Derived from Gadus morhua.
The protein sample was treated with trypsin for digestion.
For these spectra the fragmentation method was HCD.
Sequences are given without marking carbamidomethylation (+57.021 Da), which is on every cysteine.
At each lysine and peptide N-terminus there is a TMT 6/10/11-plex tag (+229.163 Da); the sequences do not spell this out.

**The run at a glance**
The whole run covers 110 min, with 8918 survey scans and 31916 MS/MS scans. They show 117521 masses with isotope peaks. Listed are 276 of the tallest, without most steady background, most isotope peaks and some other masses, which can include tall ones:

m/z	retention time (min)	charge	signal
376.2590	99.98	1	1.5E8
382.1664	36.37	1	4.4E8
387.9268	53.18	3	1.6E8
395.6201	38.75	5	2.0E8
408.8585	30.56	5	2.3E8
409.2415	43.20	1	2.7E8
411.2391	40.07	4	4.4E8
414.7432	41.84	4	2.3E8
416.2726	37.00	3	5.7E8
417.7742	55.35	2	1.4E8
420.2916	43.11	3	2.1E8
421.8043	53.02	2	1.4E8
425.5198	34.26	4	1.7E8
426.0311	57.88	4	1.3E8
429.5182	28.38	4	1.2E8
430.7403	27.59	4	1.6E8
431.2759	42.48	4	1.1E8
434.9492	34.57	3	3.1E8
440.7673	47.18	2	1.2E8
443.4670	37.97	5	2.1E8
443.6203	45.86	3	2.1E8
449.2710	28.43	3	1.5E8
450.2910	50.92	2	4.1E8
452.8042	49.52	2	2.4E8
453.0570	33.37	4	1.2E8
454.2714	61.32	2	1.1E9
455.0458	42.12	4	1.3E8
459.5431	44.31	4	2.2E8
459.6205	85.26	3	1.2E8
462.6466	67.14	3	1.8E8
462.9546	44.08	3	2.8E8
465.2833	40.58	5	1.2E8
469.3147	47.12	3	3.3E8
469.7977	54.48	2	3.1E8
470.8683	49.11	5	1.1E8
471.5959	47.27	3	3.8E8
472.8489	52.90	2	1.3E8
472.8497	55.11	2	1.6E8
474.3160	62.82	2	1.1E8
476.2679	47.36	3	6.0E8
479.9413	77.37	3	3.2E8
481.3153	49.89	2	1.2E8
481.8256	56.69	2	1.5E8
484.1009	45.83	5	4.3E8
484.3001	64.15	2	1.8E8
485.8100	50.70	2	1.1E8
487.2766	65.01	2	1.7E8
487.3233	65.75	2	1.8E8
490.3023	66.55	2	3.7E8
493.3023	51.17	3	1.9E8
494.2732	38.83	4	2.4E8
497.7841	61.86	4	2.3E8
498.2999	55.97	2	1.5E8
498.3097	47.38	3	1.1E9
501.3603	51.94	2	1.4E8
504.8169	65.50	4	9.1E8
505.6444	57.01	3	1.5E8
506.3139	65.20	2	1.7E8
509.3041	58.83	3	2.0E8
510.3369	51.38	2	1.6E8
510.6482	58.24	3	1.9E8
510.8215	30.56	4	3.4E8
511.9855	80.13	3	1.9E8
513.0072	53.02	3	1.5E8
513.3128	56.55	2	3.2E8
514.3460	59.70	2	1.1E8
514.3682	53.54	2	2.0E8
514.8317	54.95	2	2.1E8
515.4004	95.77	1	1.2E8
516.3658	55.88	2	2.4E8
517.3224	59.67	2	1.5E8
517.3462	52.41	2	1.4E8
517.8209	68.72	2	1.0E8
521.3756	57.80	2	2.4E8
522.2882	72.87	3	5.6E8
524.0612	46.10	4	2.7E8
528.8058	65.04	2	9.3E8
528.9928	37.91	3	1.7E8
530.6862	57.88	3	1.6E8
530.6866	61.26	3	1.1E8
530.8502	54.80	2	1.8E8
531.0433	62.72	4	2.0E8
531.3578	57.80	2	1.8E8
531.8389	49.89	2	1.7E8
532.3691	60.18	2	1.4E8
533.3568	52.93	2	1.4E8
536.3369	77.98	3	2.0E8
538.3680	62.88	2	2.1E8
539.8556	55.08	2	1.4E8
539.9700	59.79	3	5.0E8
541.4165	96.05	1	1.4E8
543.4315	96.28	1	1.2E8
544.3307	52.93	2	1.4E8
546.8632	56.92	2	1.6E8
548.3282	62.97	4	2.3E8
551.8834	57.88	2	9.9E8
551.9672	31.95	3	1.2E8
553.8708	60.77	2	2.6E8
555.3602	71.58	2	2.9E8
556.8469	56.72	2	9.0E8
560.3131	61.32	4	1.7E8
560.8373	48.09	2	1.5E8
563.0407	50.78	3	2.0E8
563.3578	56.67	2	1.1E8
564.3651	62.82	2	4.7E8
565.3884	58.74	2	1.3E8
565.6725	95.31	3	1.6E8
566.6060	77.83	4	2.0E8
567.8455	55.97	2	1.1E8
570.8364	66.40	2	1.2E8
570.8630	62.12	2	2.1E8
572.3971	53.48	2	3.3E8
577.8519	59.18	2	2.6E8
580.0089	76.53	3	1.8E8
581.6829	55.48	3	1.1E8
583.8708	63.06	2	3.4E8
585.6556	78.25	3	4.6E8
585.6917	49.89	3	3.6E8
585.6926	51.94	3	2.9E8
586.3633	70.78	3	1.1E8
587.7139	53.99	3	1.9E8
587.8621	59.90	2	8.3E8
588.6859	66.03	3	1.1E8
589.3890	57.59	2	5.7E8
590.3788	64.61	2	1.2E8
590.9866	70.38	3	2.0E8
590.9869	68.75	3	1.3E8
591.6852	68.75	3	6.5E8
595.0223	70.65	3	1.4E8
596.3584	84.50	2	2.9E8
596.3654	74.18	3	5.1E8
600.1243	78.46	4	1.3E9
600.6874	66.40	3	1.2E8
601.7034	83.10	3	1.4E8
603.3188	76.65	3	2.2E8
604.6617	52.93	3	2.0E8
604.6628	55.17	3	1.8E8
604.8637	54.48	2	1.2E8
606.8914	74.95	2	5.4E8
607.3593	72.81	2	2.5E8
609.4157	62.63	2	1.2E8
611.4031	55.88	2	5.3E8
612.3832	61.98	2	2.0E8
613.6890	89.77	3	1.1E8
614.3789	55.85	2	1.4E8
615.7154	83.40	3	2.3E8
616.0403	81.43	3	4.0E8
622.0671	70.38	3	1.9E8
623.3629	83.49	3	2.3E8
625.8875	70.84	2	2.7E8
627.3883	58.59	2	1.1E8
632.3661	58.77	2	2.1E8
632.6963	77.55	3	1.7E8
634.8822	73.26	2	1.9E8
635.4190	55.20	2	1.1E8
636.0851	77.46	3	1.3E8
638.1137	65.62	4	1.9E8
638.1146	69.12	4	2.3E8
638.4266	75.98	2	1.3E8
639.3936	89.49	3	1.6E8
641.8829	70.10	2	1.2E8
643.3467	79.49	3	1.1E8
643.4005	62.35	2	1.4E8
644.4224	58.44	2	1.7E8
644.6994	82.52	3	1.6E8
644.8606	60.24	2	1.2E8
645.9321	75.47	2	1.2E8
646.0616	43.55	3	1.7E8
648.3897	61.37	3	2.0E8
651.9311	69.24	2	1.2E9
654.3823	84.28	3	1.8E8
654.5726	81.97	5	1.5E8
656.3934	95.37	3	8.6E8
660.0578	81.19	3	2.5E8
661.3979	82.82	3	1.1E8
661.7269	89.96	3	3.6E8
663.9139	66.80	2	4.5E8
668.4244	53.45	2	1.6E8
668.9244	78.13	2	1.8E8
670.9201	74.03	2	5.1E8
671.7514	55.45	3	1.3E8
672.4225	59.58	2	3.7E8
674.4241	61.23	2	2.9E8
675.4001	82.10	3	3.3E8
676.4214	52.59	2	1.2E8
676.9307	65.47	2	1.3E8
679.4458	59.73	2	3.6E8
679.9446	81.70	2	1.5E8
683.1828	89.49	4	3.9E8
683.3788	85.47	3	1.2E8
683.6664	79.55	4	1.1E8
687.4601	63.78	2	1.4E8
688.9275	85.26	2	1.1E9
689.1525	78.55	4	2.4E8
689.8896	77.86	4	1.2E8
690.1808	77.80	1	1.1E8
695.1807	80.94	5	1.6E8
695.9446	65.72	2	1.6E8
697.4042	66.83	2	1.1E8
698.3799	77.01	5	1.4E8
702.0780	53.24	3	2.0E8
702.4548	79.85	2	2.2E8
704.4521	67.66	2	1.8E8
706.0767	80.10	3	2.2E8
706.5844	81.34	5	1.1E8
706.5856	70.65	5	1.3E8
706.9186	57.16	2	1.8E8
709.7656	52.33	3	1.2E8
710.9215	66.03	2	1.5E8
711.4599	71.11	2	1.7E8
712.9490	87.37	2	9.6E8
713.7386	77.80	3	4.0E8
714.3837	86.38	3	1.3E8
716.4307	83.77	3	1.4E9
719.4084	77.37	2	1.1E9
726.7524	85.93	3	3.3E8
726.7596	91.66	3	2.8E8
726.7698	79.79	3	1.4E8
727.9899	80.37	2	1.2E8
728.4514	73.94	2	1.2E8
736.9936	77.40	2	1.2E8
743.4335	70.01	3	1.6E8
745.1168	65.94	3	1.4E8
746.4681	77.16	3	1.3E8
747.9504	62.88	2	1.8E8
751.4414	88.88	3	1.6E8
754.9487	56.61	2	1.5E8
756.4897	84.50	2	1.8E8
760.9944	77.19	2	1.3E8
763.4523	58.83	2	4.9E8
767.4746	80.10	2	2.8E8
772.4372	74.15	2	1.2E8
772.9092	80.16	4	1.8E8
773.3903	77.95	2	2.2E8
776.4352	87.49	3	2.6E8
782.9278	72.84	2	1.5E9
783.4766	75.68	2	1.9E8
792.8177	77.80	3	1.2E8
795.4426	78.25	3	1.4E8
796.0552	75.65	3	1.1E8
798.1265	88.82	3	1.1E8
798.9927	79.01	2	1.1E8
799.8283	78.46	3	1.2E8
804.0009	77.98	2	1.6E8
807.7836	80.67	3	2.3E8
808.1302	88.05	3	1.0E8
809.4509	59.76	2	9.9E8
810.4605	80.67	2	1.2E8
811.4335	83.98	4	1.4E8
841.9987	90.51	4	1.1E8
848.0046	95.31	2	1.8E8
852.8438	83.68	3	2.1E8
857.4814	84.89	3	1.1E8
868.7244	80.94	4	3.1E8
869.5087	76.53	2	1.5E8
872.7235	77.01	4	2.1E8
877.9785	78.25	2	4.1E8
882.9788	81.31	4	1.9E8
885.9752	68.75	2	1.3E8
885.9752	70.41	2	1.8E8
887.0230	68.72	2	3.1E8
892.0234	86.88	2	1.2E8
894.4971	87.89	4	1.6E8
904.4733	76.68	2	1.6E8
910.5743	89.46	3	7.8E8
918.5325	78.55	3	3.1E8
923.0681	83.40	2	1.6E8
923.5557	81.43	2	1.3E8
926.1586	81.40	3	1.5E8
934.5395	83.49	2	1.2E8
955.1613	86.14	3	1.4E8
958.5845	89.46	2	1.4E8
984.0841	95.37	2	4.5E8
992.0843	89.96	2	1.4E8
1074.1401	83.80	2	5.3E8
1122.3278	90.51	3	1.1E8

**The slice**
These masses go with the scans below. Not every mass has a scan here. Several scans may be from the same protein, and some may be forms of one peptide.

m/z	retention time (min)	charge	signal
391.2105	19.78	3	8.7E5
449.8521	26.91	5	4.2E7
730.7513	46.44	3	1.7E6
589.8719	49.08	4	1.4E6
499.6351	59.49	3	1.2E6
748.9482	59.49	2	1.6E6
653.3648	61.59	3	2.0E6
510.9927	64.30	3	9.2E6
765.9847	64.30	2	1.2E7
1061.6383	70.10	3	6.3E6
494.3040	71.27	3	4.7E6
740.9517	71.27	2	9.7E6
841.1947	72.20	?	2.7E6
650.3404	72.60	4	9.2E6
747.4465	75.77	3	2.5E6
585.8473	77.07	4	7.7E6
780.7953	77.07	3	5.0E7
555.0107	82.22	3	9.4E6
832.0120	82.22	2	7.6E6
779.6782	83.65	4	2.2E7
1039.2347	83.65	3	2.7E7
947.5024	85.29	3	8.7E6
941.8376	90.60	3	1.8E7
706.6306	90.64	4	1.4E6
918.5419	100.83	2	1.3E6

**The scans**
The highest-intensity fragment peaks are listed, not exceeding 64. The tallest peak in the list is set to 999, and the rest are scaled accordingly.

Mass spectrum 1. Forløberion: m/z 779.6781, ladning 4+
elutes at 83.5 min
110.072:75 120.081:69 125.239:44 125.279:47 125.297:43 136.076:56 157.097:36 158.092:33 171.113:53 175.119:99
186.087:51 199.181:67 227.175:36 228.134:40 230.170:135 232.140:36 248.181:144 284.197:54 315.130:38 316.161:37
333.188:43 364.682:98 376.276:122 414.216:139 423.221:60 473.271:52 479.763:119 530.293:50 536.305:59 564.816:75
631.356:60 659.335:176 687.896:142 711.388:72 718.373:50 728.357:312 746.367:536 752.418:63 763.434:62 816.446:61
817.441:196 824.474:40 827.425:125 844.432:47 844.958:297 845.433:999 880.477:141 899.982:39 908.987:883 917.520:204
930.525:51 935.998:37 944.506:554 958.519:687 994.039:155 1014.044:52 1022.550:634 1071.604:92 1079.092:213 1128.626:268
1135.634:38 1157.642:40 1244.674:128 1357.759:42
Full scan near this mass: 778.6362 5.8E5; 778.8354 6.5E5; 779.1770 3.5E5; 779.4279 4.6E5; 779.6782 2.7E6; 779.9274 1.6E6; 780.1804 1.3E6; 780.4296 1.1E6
Peak identities: {"y1 +R": 175.119, "y2 +G": 232.140, "y3 +T": 333.188, "y8": 917.520, "y11++ +STR": 631.356, "y12++ +I": 687.896, "y13++ +E": 752.418, "y14++ +Q": 816.446, "y15++ +G": 844.958, "y16++ +A": 880.477, "y17++ +G": 908.987, "y18++ +A": 944.506, "y19++ +V": 994.039, "y20++ +G": 1022.550, "y21++ +I": 1079.092, "y22++ +I": 1135.634, "b2 +GW": 473.271, "b3 +G": 530.293, "b4 +E": 659.335, "b5 +S": 746.367, "b6 +V": 845.433, "b7 +I": 958.519, "b8 +I": 1071.604, "b9 +G": 1128.626, "y1-NH3": 158.092, "y3-NH3": 316.161, "y10-NH3": 1157.642, "y11-NH3": 1244.674, "y12-NH3": 1357.759, "y17-H2O++": 899.982, "y18-NH3++": 935.998, "y20-NH3++": 1014.044, "b5-H2O": 728.357, "b6-H2O": 827.425, "a5": 718.373, "a6": 817.441, "a7": 930.525, "int GV": 157.097, "int IG": 171.113, "int GQ": 186.087, "int II-CO": 199.181, "int II": 227.175, "int GVA": 228.134, "int IIG": 284.197, "int GQE": 315.130, "immonium F": 120.081, "whole tag": 230.170}
Proposed peptide: GWGESVIIGVAGAGQEISTRPFQLVTGR via the M+1 peak
Probability: 99%

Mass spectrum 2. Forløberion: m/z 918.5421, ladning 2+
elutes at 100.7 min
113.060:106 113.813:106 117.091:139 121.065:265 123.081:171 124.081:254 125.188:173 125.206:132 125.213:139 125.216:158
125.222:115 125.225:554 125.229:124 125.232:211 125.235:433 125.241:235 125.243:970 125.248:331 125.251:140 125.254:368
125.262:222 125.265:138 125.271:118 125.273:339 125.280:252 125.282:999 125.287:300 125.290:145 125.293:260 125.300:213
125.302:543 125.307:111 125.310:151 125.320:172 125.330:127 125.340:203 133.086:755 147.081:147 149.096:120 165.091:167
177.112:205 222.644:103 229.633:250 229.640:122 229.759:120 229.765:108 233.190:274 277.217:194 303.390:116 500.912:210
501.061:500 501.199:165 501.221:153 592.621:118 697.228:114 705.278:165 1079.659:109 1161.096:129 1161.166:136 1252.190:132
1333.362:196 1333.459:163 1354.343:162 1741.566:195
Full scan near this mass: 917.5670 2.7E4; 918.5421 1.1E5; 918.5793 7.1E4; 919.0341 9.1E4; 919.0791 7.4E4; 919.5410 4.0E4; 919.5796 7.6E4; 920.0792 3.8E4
Peak identities: no assignments
Proposed peptide: no peptide assigned

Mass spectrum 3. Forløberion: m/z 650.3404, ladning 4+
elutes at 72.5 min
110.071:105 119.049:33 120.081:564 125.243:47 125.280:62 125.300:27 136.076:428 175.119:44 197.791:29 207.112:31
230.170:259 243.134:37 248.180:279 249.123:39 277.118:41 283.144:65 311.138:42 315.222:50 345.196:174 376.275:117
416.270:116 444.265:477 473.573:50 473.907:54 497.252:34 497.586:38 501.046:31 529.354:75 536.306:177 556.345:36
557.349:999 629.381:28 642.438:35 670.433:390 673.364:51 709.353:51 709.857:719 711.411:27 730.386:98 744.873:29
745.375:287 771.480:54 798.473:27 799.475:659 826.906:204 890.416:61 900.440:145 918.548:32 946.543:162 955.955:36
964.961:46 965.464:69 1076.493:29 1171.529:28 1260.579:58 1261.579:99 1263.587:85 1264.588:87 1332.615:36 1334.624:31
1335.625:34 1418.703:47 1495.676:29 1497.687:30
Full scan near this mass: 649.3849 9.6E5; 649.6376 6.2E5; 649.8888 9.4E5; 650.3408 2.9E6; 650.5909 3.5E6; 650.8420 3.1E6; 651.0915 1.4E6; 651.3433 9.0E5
Peak identities: no assignments
Proposed peptide: no reliable match

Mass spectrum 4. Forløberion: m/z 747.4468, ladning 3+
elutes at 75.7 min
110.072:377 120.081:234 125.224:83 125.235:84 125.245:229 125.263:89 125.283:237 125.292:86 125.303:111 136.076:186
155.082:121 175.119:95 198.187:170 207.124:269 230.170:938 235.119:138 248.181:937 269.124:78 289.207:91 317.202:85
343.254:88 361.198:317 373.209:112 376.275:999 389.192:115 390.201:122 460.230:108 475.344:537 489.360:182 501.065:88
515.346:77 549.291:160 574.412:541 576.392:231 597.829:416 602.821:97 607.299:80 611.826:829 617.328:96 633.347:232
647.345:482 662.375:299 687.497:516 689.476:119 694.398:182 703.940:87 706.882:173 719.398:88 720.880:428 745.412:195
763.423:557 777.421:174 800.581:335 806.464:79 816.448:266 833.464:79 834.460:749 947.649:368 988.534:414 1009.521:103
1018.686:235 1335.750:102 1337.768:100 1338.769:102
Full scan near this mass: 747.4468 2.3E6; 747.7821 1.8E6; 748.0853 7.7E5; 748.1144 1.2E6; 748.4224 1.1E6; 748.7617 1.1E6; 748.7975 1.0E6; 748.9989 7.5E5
Peak identities: {"y1 +K": 376.275, "y2 +V": 475.344, "y3 +V": 574.412, "y4 +L": 687.497, "y5 +L": 800.581, "y6 +F": 947.649, "y7 +A": 1018.686, "y11++": 703.940, "b1 +S": 317.202, "b3 +MT": 549.291, "b4 +L": 662.375, "b5 +T": 763.423, "b6 +A": 834.460, "b8 +PG": 988.534, "b10++ +PH": 611.826, "b11++ +A": 647.345, "b12++ +F": 720.880, "b13++ +L": 777.421, "b5-H2O": 745.412, "b6-H2O": 816.448, "b10-H2O++": 602.821, "a1": 289.207, "a6": 806.464, "int PG": 155.082, "int PH-CO": 207.124, "int PH": 235.119, "int PGPH": 389.192, "int PGPHA": 460.230, "int PGPHAF": 607.299, "immonium H": 110.072, "immonium F": 120.081, "whole tag": 230.170}
Proposed peptide: SMTLTAPGPHAFLLVVK
Probability: 99%

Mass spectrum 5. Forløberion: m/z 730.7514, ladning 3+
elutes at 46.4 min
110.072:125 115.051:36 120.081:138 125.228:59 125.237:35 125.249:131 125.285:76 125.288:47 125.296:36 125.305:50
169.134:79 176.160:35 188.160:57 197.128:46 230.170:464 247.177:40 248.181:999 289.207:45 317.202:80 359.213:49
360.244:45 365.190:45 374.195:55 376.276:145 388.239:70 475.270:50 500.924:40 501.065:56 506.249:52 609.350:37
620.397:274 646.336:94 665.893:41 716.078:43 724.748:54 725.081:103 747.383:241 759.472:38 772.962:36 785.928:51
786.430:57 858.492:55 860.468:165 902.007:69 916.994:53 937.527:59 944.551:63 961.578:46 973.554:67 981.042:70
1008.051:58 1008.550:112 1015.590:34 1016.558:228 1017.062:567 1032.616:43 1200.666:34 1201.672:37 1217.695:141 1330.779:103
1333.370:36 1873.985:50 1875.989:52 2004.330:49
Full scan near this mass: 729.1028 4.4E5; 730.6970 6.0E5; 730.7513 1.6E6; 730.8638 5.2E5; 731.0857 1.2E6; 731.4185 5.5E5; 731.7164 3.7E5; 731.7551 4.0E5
Peak identities: {"y1 +K": 376.276, "y3 +PF": 620.397, "y6 +GQR": 961.578, "y7 +A": 1032.616, "y9 +GQ": 1217.695, "y9++": 609.350, "y10 +L": 1330.779, "y10++": 665.893, "y12++ +TI": 772.962, "y14++ +GN": 858.492, "y15++ +S": 902.007, "y16++ +A": 937.527, "b1 +S": 317.202, "b2 +A": 388.239, "b3 +S": 475.270, "b5 +GN": 646.336, "b6 +T": 747.383, "b7 +I": 860.468, "b8 +L": 973.554, "b14++": 785.928, "y4-NH3": 759.472, "y6-NH3": 944.551, "y7-NH3": 1015.590, "y9-NH3": 1200.666, "a1": 289.207, "a2": 360.244, "parent-H2O+++": 724.748, "parent-NH3+++": 725.081, "immonium F": 120.081, "whole tag": 230.170, "b14++ isotope": 786.430, "y9-NH3 isotope": 1201.672}
Proposed peptide: SASGNTILGQAGQRPFK
Probability: 99%

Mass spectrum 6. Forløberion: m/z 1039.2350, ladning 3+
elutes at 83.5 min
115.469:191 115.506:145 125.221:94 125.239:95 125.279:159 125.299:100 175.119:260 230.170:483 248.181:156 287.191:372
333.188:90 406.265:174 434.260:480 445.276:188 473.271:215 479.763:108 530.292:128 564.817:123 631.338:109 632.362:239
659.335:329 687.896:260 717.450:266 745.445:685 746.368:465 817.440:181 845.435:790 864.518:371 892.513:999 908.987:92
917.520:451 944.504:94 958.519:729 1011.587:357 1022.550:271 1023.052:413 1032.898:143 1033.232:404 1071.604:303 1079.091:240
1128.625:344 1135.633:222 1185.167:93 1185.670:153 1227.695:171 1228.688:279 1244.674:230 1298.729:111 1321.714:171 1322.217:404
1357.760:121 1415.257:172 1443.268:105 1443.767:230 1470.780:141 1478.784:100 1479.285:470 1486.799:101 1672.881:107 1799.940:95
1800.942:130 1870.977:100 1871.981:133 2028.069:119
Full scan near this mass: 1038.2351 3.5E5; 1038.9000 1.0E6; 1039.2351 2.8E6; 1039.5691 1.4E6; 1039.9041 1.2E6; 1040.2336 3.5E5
Peak identities: {"y1 +R": 175.119, "y3 +TG": 333.188, "y8": 917.520, "y12++": 687.896, "y17++": 908.987, "y18++ +A": 944.504, "y20++ +GV": 1022.550, "y21++ +I": 1079.091, "y22++ +I": 1135.633, "y23++ +V": 1185.167, "y24++ +S": 1228.688, "y26++ +GE": 1321.714, "b1 +G": 287.191, "b2 +W": 473.271, "b3 +G": 530.292, "b4 +E": 659.335, "b5 +S": 746.368, "b6 +V": 845.435, "b7 +I": 958.519, "b8 +I": 1071.604, "b9 +G": 1128.625, "b10 +V": 1227.695, "b11 +A": 1298.729, "b27++": 1470.780, "y11-NH3": 1244.674, "y12-NH3": 1357.760, "y13-NH3": 1486.799, "y17-NH3": 1799.940, "y18-NH3": 1870.977, "a2": 445.276, "a4": 631.338, "a6": 817.440, "parent-H2O+++": 1032.898, "parent-NH3+++": 1033.232, "whole tag": 230.170, "y20++ isotope": 1023.052, "y23++ isotope": 1185.670, "y26++ isotope": 1322.217, "y17-NH3 isotope": 1800.942, "y18-NH3 isotope": 1871.981}
Proposed peptide: GWGESVIIGVAGAGQEISTRPFQLVTGR via the M+1 peak
Probability: 99%

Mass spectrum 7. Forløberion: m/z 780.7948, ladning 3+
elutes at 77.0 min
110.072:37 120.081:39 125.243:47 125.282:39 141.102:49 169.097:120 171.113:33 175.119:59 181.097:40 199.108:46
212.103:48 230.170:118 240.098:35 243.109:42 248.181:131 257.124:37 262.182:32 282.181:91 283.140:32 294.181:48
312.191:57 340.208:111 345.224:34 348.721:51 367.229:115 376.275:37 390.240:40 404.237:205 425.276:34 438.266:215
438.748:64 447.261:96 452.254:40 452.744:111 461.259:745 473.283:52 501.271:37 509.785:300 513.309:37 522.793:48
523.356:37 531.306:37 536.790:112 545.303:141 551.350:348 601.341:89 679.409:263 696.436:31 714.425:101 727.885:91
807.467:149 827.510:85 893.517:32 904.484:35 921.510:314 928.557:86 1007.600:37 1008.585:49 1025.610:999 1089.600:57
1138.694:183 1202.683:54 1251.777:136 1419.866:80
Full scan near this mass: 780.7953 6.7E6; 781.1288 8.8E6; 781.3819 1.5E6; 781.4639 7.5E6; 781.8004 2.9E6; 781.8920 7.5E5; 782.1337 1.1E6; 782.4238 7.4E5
Peak identities: {"y1 +R": 175.119, "y3 +LG": 345.224, "y4 +Q": 473.283, "y5 +Q": 601.341, "y6 +L": 714.425, "y7 +L": 827.510, "y8 +T": 928.557, "y9 +P": 1025.610, "y9++": 513.309, "y10 +L": 1138.694, "y11 +L": 1251.777, "y13 +PA": 1419.866, "b1 +H": 367.229, "b2 +A": 438.266, "b3 +I": 551.350, "b4 +Q": 679.409, "b4++": 340.208, "b5 +Q": 807.467, "b5++": 404.237, "b6 +N": 921.510, "b6++": 461.259, "b7++ +P": 509.785, "b8 +A": 1089.600, "b8++": 545.303, "b9 +L": 1202.683, "y9-H2O": 1007.600, "y9-NH3": 1008.585, "b6-NH3": 904.484, "b6-H2O++": 452.254, "b6-NH3++": 452.744, "b7-NH3++": 501.271, "b8-NH3++": 536.790, "a3": 523.356, "a6": 893.517, "int PA-CO": 141.102, "int PA": 169.097, "int LG": 171.113, "int PT-H2O": 181.097, "int PT": 199.108, "int NP": 212.103, "int QN": 243.109, "int QQ": 257.124, "int PAL": 282.181, "int NPA": 283.140, "int LPT-H2O": 294.181, "int LPT": 312.191, "int LLPT": 425.276, "immonium H": 110.072, "whole tag": 230.170}
Proposed peptide: HAIQQNPALLPTLLQQLGR
Probability: 99%

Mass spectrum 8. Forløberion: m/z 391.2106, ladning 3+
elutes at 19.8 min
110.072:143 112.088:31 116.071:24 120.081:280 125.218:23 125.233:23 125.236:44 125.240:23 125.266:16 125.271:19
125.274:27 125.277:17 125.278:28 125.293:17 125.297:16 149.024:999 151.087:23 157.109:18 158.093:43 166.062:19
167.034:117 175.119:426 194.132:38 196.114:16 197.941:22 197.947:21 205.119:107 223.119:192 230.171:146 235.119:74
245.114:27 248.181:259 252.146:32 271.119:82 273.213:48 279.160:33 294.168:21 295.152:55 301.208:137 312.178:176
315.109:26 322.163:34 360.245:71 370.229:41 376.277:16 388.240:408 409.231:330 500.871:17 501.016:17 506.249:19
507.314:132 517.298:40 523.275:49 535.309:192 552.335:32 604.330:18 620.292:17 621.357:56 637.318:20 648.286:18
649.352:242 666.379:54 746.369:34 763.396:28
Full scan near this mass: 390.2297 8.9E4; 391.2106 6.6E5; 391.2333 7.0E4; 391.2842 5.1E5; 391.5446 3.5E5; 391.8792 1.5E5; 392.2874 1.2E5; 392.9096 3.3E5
Peak identities: {"y1 +R": 175.119, "y2 +H": 312.178, "y3 +P": 409.231, "y3++": 205.119, "y4 +N": 523.275, "y5 +N": 637.318, "b1 +A": 301.208, "b2 +S": 388.240, "b3 +F": 535.309, "b4 +N": 649.352, "b5 +N": 763.396, "y1-H2O": 157.109, "y1-NH3": 158.093, "y2-H2O": 294.168, "y2-NH3": 295.152, "y4-NH3": 506.249, "y5-NH3": 620.292, "b2-H2O": 370.229, "b3-H2O": 517.298, "b5-NH3": 746.369, "a1": 273.213, "a2": 360.245, "a3": 507.314, "a4": 621.357, "int PH": 235.119, "immonium H": 110.072, "immonium R-NH3": 112.088, "immonium F": 120.081, "whole tag": 230.171}
Proposed peptide: ASFNNPHR
Probability: 99%

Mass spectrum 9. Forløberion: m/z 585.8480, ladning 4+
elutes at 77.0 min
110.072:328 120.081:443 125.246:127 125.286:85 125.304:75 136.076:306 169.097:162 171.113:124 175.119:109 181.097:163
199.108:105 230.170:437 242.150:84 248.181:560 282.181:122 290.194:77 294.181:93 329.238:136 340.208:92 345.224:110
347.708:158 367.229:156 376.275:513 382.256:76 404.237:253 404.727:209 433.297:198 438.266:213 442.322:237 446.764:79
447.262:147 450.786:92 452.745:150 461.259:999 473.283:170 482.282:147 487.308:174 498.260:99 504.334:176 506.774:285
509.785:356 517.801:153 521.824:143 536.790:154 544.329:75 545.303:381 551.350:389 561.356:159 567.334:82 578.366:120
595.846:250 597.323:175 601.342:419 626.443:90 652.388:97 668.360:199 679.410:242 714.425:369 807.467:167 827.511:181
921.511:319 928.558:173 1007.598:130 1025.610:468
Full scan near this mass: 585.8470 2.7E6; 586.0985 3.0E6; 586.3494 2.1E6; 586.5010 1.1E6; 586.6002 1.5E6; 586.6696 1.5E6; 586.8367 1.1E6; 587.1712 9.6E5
The same neutral mass as scan 7, at another charge and at about the same time. Recurring here: that scan's y1, y3, y4, y5, y6, y7, y8 and y9.
Peak identities: {"y1 +R": 175.119, "y3 +LG": 345.224, "y4 +Q": 473.283, "y5 +Q": 601.342, "y6 +L": 714.425, "y7 +L": 827.511, "y8 +T": 928.558, "y9 +P": 1025.610, "b1 +H": 367.229, "b2 +A": 438.266, "b3 +I": 551.350, "b4 +Q": 679.410, "b4++": 340.208, "b5 +Q": 807.467, "b5++": 404.237, "b6 +N": 921.511, "b6++": 461.259, "b7++ +P": 509.785, "b8++ +A": 545.303, "y9-H2O": 1007.598, "b6-NH3++": 452.745, "b8-NH3++": 536.790, "int PA": 169.097, "int LG": 171.113, "int PT-H2O": 181.097, "int PT": 199.108, "int IQ": 242.150, "int PAL": 282.181, "immonium H": 110.072, "whole tag": 230.170}
Proposed peptide: HAIQQNPALLPTLLQQLGR
Probability: 99%

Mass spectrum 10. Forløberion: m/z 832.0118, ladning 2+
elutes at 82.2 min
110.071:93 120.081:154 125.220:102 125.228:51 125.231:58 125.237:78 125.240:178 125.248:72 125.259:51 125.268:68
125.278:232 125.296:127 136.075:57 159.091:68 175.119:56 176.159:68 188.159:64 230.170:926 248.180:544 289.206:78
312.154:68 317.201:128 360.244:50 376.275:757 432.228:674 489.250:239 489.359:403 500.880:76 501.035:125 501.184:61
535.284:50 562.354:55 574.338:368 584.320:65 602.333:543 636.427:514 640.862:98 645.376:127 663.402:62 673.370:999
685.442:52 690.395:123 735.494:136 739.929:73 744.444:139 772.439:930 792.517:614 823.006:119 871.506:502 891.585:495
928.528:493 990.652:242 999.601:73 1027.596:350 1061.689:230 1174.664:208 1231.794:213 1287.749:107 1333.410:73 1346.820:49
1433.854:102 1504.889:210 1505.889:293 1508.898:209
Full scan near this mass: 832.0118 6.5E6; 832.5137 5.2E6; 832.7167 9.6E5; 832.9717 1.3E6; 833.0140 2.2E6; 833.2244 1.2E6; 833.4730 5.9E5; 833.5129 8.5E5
Peak identities: {"y1 +K": 376.275, "y2 +L": 489.359, "y3 +F": 636.427, "y4 +V": 735.494, "y5 +G": 792.517, "y6 +V": 891.585, "y7 +V": 990.652, "y8 +A": 1061.689, "y10 +GL": 1231.794, "y11 +D": 1346.820, "b1 +S": 317.201, "b2 +D": 432.228, "b3 +G": 489.250, "b4 +L": 602.333, "b5 +A": 673.370, "b6 +V": 772.439, "b7 +V": 871.506, "b8 +G": 928.528, "b9 +V": 1027.596, "b10 +F": 1174.664, "b11 +L": 1287.749, "b4-H2O": 584.320, "a1": 289.206, "a4": 574.338, "a5": 645.376, "a6": 744.444, "a9": 999.601, "parent-H2O++": 823.006, "immonium F": 120.081, "whole tag": 230.170}
Proposed peptide: SDGLAVVGVFLK
Probability: 99%

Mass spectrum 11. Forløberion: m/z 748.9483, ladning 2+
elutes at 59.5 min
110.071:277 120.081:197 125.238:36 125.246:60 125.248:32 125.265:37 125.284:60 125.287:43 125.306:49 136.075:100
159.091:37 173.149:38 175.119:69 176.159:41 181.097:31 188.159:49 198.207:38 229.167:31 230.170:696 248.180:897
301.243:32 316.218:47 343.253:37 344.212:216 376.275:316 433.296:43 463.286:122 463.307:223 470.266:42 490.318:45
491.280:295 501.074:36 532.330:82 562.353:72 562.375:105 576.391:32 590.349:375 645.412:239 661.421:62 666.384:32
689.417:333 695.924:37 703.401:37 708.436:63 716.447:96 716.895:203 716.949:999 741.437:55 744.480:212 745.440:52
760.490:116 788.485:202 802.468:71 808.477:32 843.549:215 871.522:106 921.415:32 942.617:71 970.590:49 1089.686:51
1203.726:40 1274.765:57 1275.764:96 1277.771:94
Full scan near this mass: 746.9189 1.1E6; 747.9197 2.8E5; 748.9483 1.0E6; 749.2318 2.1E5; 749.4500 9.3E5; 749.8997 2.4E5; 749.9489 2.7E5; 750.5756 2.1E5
Peak identities: {"y1 +K": 376.275, "y2 +S": 463.307, "y3 +V": 562.375, "y5 +VM(ox)": 808.477, "b1 +N": 344.212, "b2 +F": 491.280, "b3 +V": 590.349, "b4 +V": 689.417, "b5 +V": 788.485, "y4-CH4SO": 645.412, "y5-CH4SO": 744.480, "y6-CH4SO": 843.549, "y7-CH4SO": 942.617, "y8-CH4SO": 1089.686, "b6-CH4SO": 871.522, "b7-CH4SO": 970.590, "a1": 316.218, "a2": 463.286, "a3": 562.353, "a4": 661.421, "a5": 760.490, "parent-CH4SO++": 716.949, "immonium F": 120.081, "whole tag": 230.170}
Proposed peptide: NFVVVM(ox)VSK
Probability: 99%

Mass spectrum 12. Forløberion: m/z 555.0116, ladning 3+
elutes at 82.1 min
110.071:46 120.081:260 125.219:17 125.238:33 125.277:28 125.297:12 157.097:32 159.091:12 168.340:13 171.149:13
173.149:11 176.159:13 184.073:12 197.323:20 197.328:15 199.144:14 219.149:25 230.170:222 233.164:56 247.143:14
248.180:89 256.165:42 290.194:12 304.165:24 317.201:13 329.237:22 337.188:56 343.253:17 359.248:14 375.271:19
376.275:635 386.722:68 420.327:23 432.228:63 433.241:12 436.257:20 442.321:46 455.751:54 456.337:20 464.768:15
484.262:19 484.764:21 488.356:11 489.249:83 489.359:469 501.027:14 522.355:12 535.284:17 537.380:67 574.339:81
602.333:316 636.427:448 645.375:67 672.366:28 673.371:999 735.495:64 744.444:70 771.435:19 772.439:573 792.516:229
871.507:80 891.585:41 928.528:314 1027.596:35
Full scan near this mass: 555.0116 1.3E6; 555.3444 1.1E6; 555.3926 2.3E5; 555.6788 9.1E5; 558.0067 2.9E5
Same neutral mass as scan 10, at another charge and at about the same time. The peaks in common include scan 10's b8, b9, y1, y2, y3, y4, y5 and y6.
Peak identities: {"y1 +K": 376.275, "y2 +L": 489.359, "y3 +F": 636.427, "y4 +V": 735.495, "y5 +G": 792.516, "y6 +V": 891.585, "b1 +S": 317.201, "b2 +D": 432.228, "b3 +G": 489.249, "b4 +L": 602.333, "b5 +A": 673.371, "b6 +V": 772.439, "b7 +V": 871.507, "b8 +G": 928.528, "b9 +V": 1027.596, "y1-NH3": 359.248, "a4": 574.339, "a5": 645.375, "a6": 744.444, "int VG": 157.097, "int VV-CO": 171.149, "int VV": 199.144, "int VF-CO": 219.149, "int VF": 247.143, "int VVG": 256.165, "int GVF": 304.165, "immonium F": 120.081, "whole tag": 230.170}
Proposed peptide: SDGLAVVGVFLK
Probability: 99%

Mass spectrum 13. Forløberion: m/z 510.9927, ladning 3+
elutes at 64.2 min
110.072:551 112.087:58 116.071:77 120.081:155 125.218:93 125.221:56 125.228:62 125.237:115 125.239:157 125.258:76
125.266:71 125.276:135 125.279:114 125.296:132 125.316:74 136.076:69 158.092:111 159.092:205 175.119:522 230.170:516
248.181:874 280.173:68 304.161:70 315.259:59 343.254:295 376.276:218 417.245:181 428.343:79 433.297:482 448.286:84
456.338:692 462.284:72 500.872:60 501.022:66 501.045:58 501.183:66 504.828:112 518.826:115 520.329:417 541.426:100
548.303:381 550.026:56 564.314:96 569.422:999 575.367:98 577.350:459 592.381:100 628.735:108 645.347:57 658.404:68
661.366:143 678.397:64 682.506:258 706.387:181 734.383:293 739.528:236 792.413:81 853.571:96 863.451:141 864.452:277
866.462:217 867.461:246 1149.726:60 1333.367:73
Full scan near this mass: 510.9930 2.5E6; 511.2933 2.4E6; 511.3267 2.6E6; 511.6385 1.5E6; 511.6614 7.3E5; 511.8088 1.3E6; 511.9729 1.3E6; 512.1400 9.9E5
Peak identities: {"y1 +K": 376.276, "y2 +G": 433.297, "y3 +S": 520.329, "y4 +G": 577.350, "y5 +T": 678.397, "b1 +L": 343.254, "b2 +I": 456.338, "b3 +L": 569.422, "b4 +I": 682.506, "b5 +G": 739.528, "b6 +N": 853.571, "y4-H2O++": 280.173, "y5-NH3": 661.366, "a1": 315.259, "a2": 428.343, "a3": 541.426, "whole tag": 230.170}
Proposed peptide: LILIGNTGSGK
Probability: 99%

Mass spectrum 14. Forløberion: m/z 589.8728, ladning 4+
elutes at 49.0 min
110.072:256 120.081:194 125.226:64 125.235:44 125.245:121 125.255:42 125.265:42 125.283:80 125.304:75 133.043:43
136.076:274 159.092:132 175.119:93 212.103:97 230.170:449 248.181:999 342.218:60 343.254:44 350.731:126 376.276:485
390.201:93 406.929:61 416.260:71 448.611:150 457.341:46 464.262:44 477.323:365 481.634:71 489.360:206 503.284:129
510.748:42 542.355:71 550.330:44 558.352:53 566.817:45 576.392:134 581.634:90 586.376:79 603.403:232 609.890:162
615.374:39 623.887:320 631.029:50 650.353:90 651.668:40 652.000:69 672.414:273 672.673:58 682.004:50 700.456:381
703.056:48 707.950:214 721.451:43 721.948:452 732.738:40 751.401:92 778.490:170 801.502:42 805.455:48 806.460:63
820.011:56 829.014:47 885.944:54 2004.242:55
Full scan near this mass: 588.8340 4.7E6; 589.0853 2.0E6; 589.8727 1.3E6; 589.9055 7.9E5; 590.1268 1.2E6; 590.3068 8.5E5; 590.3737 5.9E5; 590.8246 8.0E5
Peak identities: {"y1 +K": 376.276, "y2 +L": 489.360, "y3 +N": 603.403, "y4 +P": 700.456, "y4++": 350.731, "y5 +T": 801.502, "b6++": 542.355, "b7++ +Y": 623.887, "b7+++": 416.260, "b8++ +P": 672.414, "b8+++": 448.611, "b9++ +V": 721.948, "b9+++": 481.634, "b10++ +L": 778.490, "b11++ +T": 829.014, "y3-NH3": 586.376, "y4-NH3++": 342.218, "b7-NH3++": 615.374, "b11-H2O++": 820.011, "int PN": 212.103, "immonium Y": 136.076, "whole tag": 230.170}
Proposed peptide: RKPGVSYPVLTPNLK
Probability: 99%

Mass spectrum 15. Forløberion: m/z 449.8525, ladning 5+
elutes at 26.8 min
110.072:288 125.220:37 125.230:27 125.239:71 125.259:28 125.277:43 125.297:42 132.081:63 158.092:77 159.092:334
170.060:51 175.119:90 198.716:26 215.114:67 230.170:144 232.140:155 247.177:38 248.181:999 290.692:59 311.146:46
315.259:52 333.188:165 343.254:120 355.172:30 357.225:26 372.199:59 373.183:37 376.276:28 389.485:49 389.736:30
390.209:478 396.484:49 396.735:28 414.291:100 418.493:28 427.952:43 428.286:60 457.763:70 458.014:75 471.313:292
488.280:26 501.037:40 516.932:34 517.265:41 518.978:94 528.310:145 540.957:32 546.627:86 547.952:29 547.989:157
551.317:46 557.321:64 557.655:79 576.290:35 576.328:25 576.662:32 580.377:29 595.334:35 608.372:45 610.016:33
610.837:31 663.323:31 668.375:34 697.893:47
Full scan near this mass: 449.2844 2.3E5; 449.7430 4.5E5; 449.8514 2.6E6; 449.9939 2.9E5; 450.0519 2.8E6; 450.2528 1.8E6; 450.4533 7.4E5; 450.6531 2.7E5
Peak identities: no assignments
Proposed peptide: no reliable match

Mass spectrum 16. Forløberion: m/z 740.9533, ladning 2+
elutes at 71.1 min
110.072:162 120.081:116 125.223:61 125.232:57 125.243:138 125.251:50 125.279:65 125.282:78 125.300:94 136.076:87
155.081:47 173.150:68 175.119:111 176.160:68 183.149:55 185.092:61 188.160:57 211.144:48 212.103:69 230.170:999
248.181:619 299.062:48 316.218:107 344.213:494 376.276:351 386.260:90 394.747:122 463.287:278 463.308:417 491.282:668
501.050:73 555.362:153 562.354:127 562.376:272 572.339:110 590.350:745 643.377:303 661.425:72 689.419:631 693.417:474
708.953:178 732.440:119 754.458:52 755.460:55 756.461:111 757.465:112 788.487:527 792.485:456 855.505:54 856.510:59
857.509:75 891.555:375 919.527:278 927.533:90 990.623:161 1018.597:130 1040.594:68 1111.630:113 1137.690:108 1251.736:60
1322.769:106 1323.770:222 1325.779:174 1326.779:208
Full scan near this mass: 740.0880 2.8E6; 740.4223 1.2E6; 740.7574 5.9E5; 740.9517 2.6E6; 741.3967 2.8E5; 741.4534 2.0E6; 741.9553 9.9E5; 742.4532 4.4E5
Relative to scan 11, the neutral mass is about 15.99 Da lighter. Recurring here: that scan's b1, b2, b3, b4, b5, y1, y2 and y3. Moved by the same mass: that scan's y5 to 792.485.
Peak identities: {"y1 +K": 376.276, "y2 +S": 463.308, "y3 +V": 562.376, "y4 +M": 693.417, "y5 +V": 792.485, "y6 +V": 891.555, "y7 +V": 990.623, "y8 +F": 1137.690, "b1 +N": 344.213, "b2 +F": 491.282, "b3 +V": 590.350, "b4 +V": 689.419, "b5 +V": 788.487, "b6 +M": 919.527, "b7 +V": 1018.597, "b3-H2O": 572.339, "a1": 316.218, "a2": 463.287, "a3": 562.354, "a4": 661.425, "parent-NH3++": 732.440, "immonium F": 120.081, "whole tag": 230.170}
Proposed peptide: NFVVVMVSK
Probability: 99%

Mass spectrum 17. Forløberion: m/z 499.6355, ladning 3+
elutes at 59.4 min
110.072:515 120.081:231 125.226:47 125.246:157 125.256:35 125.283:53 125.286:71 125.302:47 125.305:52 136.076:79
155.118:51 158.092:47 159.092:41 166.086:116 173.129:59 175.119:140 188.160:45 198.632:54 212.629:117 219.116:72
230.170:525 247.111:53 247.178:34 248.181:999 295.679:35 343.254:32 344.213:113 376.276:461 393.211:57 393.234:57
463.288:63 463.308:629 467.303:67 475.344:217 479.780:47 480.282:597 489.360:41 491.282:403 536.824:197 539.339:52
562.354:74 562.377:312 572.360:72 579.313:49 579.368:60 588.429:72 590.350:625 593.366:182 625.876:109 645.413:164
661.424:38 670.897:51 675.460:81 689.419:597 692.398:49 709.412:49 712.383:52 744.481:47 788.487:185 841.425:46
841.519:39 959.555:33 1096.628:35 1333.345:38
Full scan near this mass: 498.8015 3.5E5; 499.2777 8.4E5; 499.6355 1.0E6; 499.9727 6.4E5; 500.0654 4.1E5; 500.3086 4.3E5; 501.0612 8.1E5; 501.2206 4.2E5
Same neutral mass as scan 11, in a different charge state and at about the same time. Recurring here: scan 11's b1, b2, b3, b4, b5, y1, y2 and y3.
Peak identities: {"y1 +K": 376.276, "y2 +S": 463.308, "y3 +V": 562.377, "y4 +M(ox)": 709.412, "b1 +N": 344.213, "b2 +F": 491.282, "b3 +V": 590.350, "b4 +V": 689.419, "b5 +V": 788.487, "y4-CH4SO": 645.413, "y5-CH4SO": 744.481, "a2": 463.288, "a3": 562.354, "a4": 661.424, "immonium F": 120.081, "whole tag": 230.170}
Proposed peptide: NFVVVM(ox)VSK
Probability: 99%

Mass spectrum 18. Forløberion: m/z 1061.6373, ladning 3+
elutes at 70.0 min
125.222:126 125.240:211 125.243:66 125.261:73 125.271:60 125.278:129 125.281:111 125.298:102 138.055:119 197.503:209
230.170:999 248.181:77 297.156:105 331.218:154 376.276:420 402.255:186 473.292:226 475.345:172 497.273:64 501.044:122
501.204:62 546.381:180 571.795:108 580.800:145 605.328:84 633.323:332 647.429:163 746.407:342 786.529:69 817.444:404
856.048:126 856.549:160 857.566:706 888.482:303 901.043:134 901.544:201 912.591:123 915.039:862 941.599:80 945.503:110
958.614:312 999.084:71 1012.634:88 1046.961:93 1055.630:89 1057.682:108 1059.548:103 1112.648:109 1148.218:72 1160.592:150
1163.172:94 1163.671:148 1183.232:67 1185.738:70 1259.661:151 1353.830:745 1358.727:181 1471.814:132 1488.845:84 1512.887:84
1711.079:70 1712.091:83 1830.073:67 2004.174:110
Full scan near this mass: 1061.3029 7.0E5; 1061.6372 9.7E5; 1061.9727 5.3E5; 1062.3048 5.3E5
Peak identities: no assignments
Proposed peptide: none found

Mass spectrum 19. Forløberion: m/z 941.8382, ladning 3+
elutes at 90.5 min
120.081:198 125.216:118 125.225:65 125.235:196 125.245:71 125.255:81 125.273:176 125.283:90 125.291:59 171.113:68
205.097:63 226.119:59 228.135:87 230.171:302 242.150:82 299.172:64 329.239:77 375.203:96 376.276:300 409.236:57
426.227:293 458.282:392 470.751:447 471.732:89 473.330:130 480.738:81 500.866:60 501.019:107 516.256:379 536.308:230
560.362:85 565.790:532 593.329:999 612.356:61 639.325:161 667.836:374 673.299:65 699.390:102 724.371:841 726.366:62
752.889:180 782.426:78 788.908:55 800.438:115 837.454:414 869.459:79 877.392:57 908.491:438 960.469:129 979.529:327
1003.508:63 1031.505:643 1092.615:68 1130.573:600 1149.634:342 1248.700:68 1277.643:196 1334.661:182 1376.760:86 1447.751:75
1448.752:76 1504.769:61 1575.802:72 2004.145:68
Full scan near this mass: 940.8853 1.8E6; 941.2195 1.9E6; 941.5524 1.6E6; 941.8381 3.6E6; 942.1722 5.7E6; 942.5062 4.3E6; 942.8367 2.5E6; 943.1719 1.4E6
Peak identities: {"y1 +K": 376.276, "y2 +C": 536.308, "y3 +G": 593.329, "y4 +M": 724.371, "y5 +I": 837.454, "y6 +A": 908.491, "y7 +A": 979.529, "y8 +L": 1092.615, "y9 +G": 1149.634, "y10 +V": 1248.700, "y12 +GA": 1376.760, "b1 +V": 329.239, "b2 +E": 458.282, "b4 +PG": 612.356, "b5 +S": 699.390, "b6 +T": 800.438, "b7 +C": 960.469, "b8 +A": 1031.505, "b9 +V": 1130.573, "b10 +F": 1277.643, "b11 +G": 1334.661, "b12 +L": 1447.751, "b13 +G": 1504.769, "b14 +A": 1575.802, "b6-H2O": 782.426, "a8": 1003.508, "int AV": 171.113, "int FG": 205.097, "int GLG": 228.135, "int LGA": 242.150, "int GLGA": 299.172, "int AVFG": 375.203, "immonium F": 120.081, "whole tag": 230.171, "b12 isotope": 1448.752}
Proposed peptide: VEPGSTCAVFGLGAVGLAAIMGCK
Probability: 99%

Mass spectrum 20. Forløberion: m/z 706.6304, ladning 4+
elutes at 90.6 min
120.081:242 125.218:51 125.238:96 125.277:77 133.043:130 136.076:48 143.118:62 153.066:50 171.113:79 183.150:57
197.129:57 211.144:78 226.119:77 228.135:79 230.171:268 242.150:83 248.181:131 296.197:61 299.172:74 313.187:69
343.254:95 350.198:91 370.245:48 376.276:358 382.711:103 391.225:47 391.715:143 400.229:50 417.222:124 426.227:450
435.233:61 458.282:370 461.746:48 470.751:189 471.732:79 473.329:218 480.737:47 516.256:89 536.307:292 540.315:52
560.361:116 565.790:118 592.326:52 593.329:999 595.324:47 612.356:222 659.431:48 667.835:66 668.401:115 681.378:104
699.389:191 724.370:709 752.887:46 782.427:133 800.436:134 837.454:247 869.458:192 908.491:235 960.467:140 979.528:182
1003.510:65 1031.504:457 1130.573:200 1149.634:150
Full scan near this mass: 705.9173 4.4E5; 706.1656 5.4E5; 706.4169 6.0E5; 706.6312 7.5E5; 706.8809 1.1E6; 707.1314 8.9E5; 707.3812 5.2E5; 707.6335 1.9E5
The same neutral mass as scan 19, at another charge and at about the same time. The peaks in common include scan 19's y1, y2, y3, y4, y5, y6, y7 and y9.
Peak identities: {"y1 +K": 376.276, "y2 +C": 536.307, "y3 +G": 593.329, "y4 +M": 724.370, "y5 +I": 837.454, "y6 +A": 908.491, "y7 +A": 979.528, "y9 +GL": 1149.634, "b2 +VE": 458.282, "b4 +PG": 612.356, "b5 +S": 699.389, "b6 +T": 800.436, "b7 +C": 960.467, "b8 +A": 1031.504, "b9 +V": 1130.573, "b5-H2O": 681.378, "b6-H2O": 782.427, "a8": 1003.510, "int AV-CO": 143.118, "int AV": 171.113, "int GLG": 228.135, "int LGA": 242.150, "int GLGA": 299.172, "int GLAA": 313.187, "immonium F": 120.081, "immonium C(cam)": 133.043, "whole tag": 230.171}
Proposed peptide: VEPGSTCAVFGLGAVGLAAIMGCK
Probability: 99%

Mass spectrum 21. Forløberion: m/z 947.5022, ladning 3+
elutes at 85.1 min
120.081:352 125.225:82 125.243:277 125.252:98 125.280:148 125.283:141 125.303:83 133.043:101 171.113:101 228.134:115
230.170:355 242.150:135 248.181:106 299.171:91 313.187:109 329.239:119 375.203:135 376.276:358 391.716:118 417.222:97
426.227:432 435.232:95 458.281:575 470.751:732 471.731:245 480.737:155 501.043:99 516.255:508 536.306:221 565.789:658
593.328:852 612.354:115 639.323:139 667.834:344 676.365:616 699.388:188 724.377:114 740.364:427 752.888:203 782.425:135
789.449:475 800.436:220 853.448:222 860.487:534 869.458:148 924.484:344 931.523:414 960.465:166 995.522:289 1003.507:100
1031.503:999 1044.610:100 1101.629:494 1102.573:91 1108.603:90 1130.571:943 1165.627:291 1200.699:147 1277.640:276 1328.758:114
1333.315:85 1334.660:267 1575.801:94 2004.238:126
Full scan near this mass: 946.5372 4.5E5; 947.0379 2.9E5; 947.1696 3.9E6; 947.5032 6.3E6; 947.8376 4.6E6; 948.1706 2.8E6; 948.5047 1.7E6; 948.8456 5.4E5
Peak identities: {"y1 +K": 376.276, "y2 +C": 536.306, "y3 +G": 593.328, "y4 +M(ox)": 740.364, "y5 +I": 853.448, "y6 +A": 924.484, "y7 +A": 995.522, "y8 +L": 1108.603, "y9 +G": 1165.627, "b1 +V": 329.239, "b2 +E": 458.281, "b4 +PG": 612.354, "b5 +S": 699.388, "b6 +T": 800.436, "b7 +C": 960.465, "b8 +A": 1031.503, "b9 +V": 1130.571, "b10 +F": 1277.640, "b11 +G": 1334.660, "b14 +LGA": 1575.801, "y4-CH4SO": 676.365, "y5-CH4SO": 789.449, "y6-CH4SO": 860.487, "y7-CH4SO": 931.523, "y8-CH4SO": 1044.610, "y9-CH4SO": 1101.629, "y10-CH4SO": 1200.699, "y12-CH4SO": 1328.758, "b6-H2O": 782.425, "a8": 1003.507, "a9": 1102.573, "int AV": 171.113, "int GLG": 228.134, "int LGA": 242.150, "int GLGA": 299.171, "int GLAA": 313.187, "int AVFG": 375.203, "immonium F": 120.081, "immonium C(cam)": 133.043, "whole tag": 230.170}
Proposed peptide: VEPGSTCAVFGLGAVGLAAIM(ox)GCK via the M+1 peak
Probability: 99%

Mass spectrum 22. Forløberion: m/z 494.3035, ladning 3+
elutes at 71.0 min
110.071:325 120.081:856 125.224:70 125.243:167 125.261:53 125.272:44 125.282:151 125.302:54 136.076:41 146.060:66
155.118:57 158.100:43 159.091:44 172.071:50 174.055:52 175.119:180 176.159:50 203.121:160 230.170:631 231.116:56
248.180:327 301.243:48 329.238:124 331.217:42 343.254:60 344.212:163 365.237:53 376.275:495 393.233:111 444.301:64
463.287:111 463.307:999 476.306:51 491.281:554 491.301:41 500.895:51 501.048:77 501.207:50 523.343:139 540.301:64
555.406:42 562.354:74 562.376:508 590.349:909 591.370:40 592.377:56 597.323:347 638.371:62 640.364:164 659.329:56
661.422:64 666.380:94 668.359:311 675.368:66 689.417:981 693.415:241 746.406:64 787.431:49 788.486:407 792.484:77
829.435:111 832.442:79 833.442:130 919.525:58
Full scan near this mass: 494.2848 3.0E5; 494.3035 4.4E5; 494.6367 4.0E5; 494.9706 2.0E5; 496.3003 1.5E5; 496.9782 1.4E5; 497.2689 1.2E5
The same neutral mass as scan 16, at another charge and at about the same time. Shared peaks include scan 16's b4, b5, b6, y1, y2, y3, y4 and y5.
Peak identities: {"y1 +K": 376.275, "y2 +S": 463.307, "y3 +V": 562.376, "y4 +M": 693.415, "y5 +V": 792.484, "b1 +N": 344.212, "b2 +F": 491.281, "b3 +V": 590.349, "b4 +V": 689.417, "b5 +V": 788.486, "b6 +M": 919.525, "a2": 463.287, "a3": 562.354, "a4": 661.422, "int VM-CO": 203.121, "int VM": 231.116, "immonium F": 120.081, "whole tag": 230.170}
Proposed peptide: NFVVVMVSK
Probability: 99%

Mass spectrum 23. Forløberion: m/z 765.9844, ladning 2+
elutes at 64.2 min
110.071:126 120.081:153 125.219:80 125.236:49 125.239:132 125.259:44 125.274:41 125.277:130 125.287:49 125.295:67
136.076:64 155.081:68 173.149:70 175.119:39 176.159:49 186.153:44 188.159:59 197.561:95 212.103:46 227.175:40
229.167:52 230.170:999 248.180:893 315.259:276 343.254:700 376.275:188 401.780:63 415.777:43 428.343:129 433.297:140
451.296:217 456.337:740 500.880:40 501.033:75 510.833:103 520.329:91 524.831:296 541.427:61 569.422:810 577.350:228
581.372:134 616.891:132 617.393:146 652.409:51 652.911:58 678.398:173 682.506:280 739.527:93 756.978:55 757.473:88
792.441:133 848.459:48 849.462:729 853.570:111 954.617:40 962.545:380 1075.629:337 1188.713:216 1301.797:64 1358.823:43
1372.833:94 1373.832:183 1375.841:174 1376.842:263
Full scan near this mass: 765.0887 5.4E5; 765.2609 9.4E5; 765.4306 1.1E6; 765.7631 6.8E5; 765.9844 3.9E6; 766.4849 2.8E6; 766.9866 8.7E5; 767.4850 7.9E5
The same neutral mass as scan 13, in a different charge state and at about the same time. The peaks in common include that scan's b4, b5, b6, y1, y2, y3, y4 and y5.
Peak identities: {"y1 +K": 376.275, "y2 +G": 433.297, "y3 +S": 520.329, "y4 +G": 577.350, "y5 +T": 678.398, "y6 +N": 792.441, "y7 +G": 849.462, "y8 +I": 962.545, "y9 +L": 1075.629, "y10 +I": 1188.713, "b1 +L": 343.254, "b2 +I": 456.337, "b3 +L": 569.422, "b4 +I": 682.506, "b5 +G": 739.527, "b6 +N": 853.570, "b7 +T": 954.617, "a1": 315.259, "a2": 428.343, "a3": 541.427, "parent-H2O++": 756.978, "parent-NH3++": 757.473, "int IL": 227.175, "whole tag": 230.170}
Proposed peptide: LILIGNTGSGK
Probability: 99%

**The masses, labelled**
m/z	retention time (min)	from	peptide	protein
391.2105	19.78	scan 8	ASFNNPHR	rad23aa
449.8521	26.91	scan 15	no label	-
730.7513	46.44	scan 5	SASGNTILGQAGQRPFK	AIG1-type G domain-containing protein (A0A8C5A3W4)
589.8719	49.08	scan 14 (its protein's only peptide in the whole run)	RKPGVSYPVLTPNLK	hydroxymethylglutaryl-CoA lyase (A0A8C4ZT98) (rests on one peptide)
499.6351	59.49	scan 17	NFVVVM(ox)VSK	rad23aa
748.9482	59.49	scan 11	NFVVVM(ox)VSK	rad23aa
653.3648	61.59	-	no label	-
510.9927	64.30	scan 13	LILIGNTGSGK	AIG1-type G domain-containing protein (A0A8C5A3W4)
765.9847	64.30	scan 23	LILIGNTGSGK	AIG1-type G domain-containing protein (A0A8C5A3W4)
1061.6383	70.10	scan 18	no label	-
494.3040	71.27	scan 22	NFVVVMVSK	rad23aa
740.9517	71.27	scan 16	NFVVVMVSK	rad23aa
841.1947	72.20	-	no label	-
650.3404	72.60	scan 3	no label	-
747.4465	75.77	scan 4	SMTLTAPGPHAFLLVVK	a variant or close relative of AIG1-type G domain-containing protein (A0A8C5A3W4)
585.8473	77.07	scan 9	HAIQQNPALLPTLLQQLGR	rad23aa
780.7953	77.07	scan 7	HAIQQNPALLPTLLQQLGR	rad23aa
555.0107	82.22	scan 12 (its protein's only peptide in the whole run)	SDGLAVVGVFLK	carbonic anhydrase (A0A8C5D1A7) (rests on one peptide)
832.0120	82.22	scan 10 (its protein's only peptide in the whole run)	SDGLAVVGVFLK	carbonic anhydrase (A0A8C5D1A7) (rests on one peptide)
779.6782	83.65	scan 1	GWGESVIIGVAGAGQEISTRPFQLVTGR via the M+1 peak	S-(hydroxymethyl)glutathione dehydrogenase (A0A8C5AC49)
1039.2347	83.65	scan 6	GWGESVIIGVAGAGQEISTRPFQLVTGR via the M+1 peak	S-(hydroxymethyl)glutathione dehydrogenase (A0A8C5AC49)
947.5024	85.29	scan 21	VEPGSTCAVFGLGAVGLAAIM(ox)GCK via the M+1 peak	S-(hydroxymethyl)glutathione dehydrogenase (A0A8C5AC49)
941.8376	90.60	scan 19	VEPGSTCAVFGLGAVGLAAIMGCK	S-(hydroxymethyl)glutathione dehydrogenase (A0A8C5AC49)
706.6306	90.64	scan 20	VEPGSTCAVFGLGAVGLAAIMGCK	S-(hydroxymethyl)glutathione dehydrogenase (A0A8C5AC49)
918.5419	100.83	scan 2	no label	-

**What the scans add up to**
- Scans 1, 6, 19, 20 and 21: 2 peptides of S-(hydroxymethyl)glutathione dehydrogenase (LOC115552326, A0A8C5AC49). These scans cover residues 231-254 and 327-354 of its 416 residues.
- Scans 4, 5, 13 and 23: 3 peptides of AIG1-type G domain-containing protein (A0A8C5A3W4) or of its close relatives.
- Scans 7, 8, 9, 11, 16, 17 and 22: 3 peptides of UV excision repair protein RAD23 (rad23aa, A0A8C5FAN8). These scans cover residues 68-76, 190-197 and 252-270 of its 368 residues.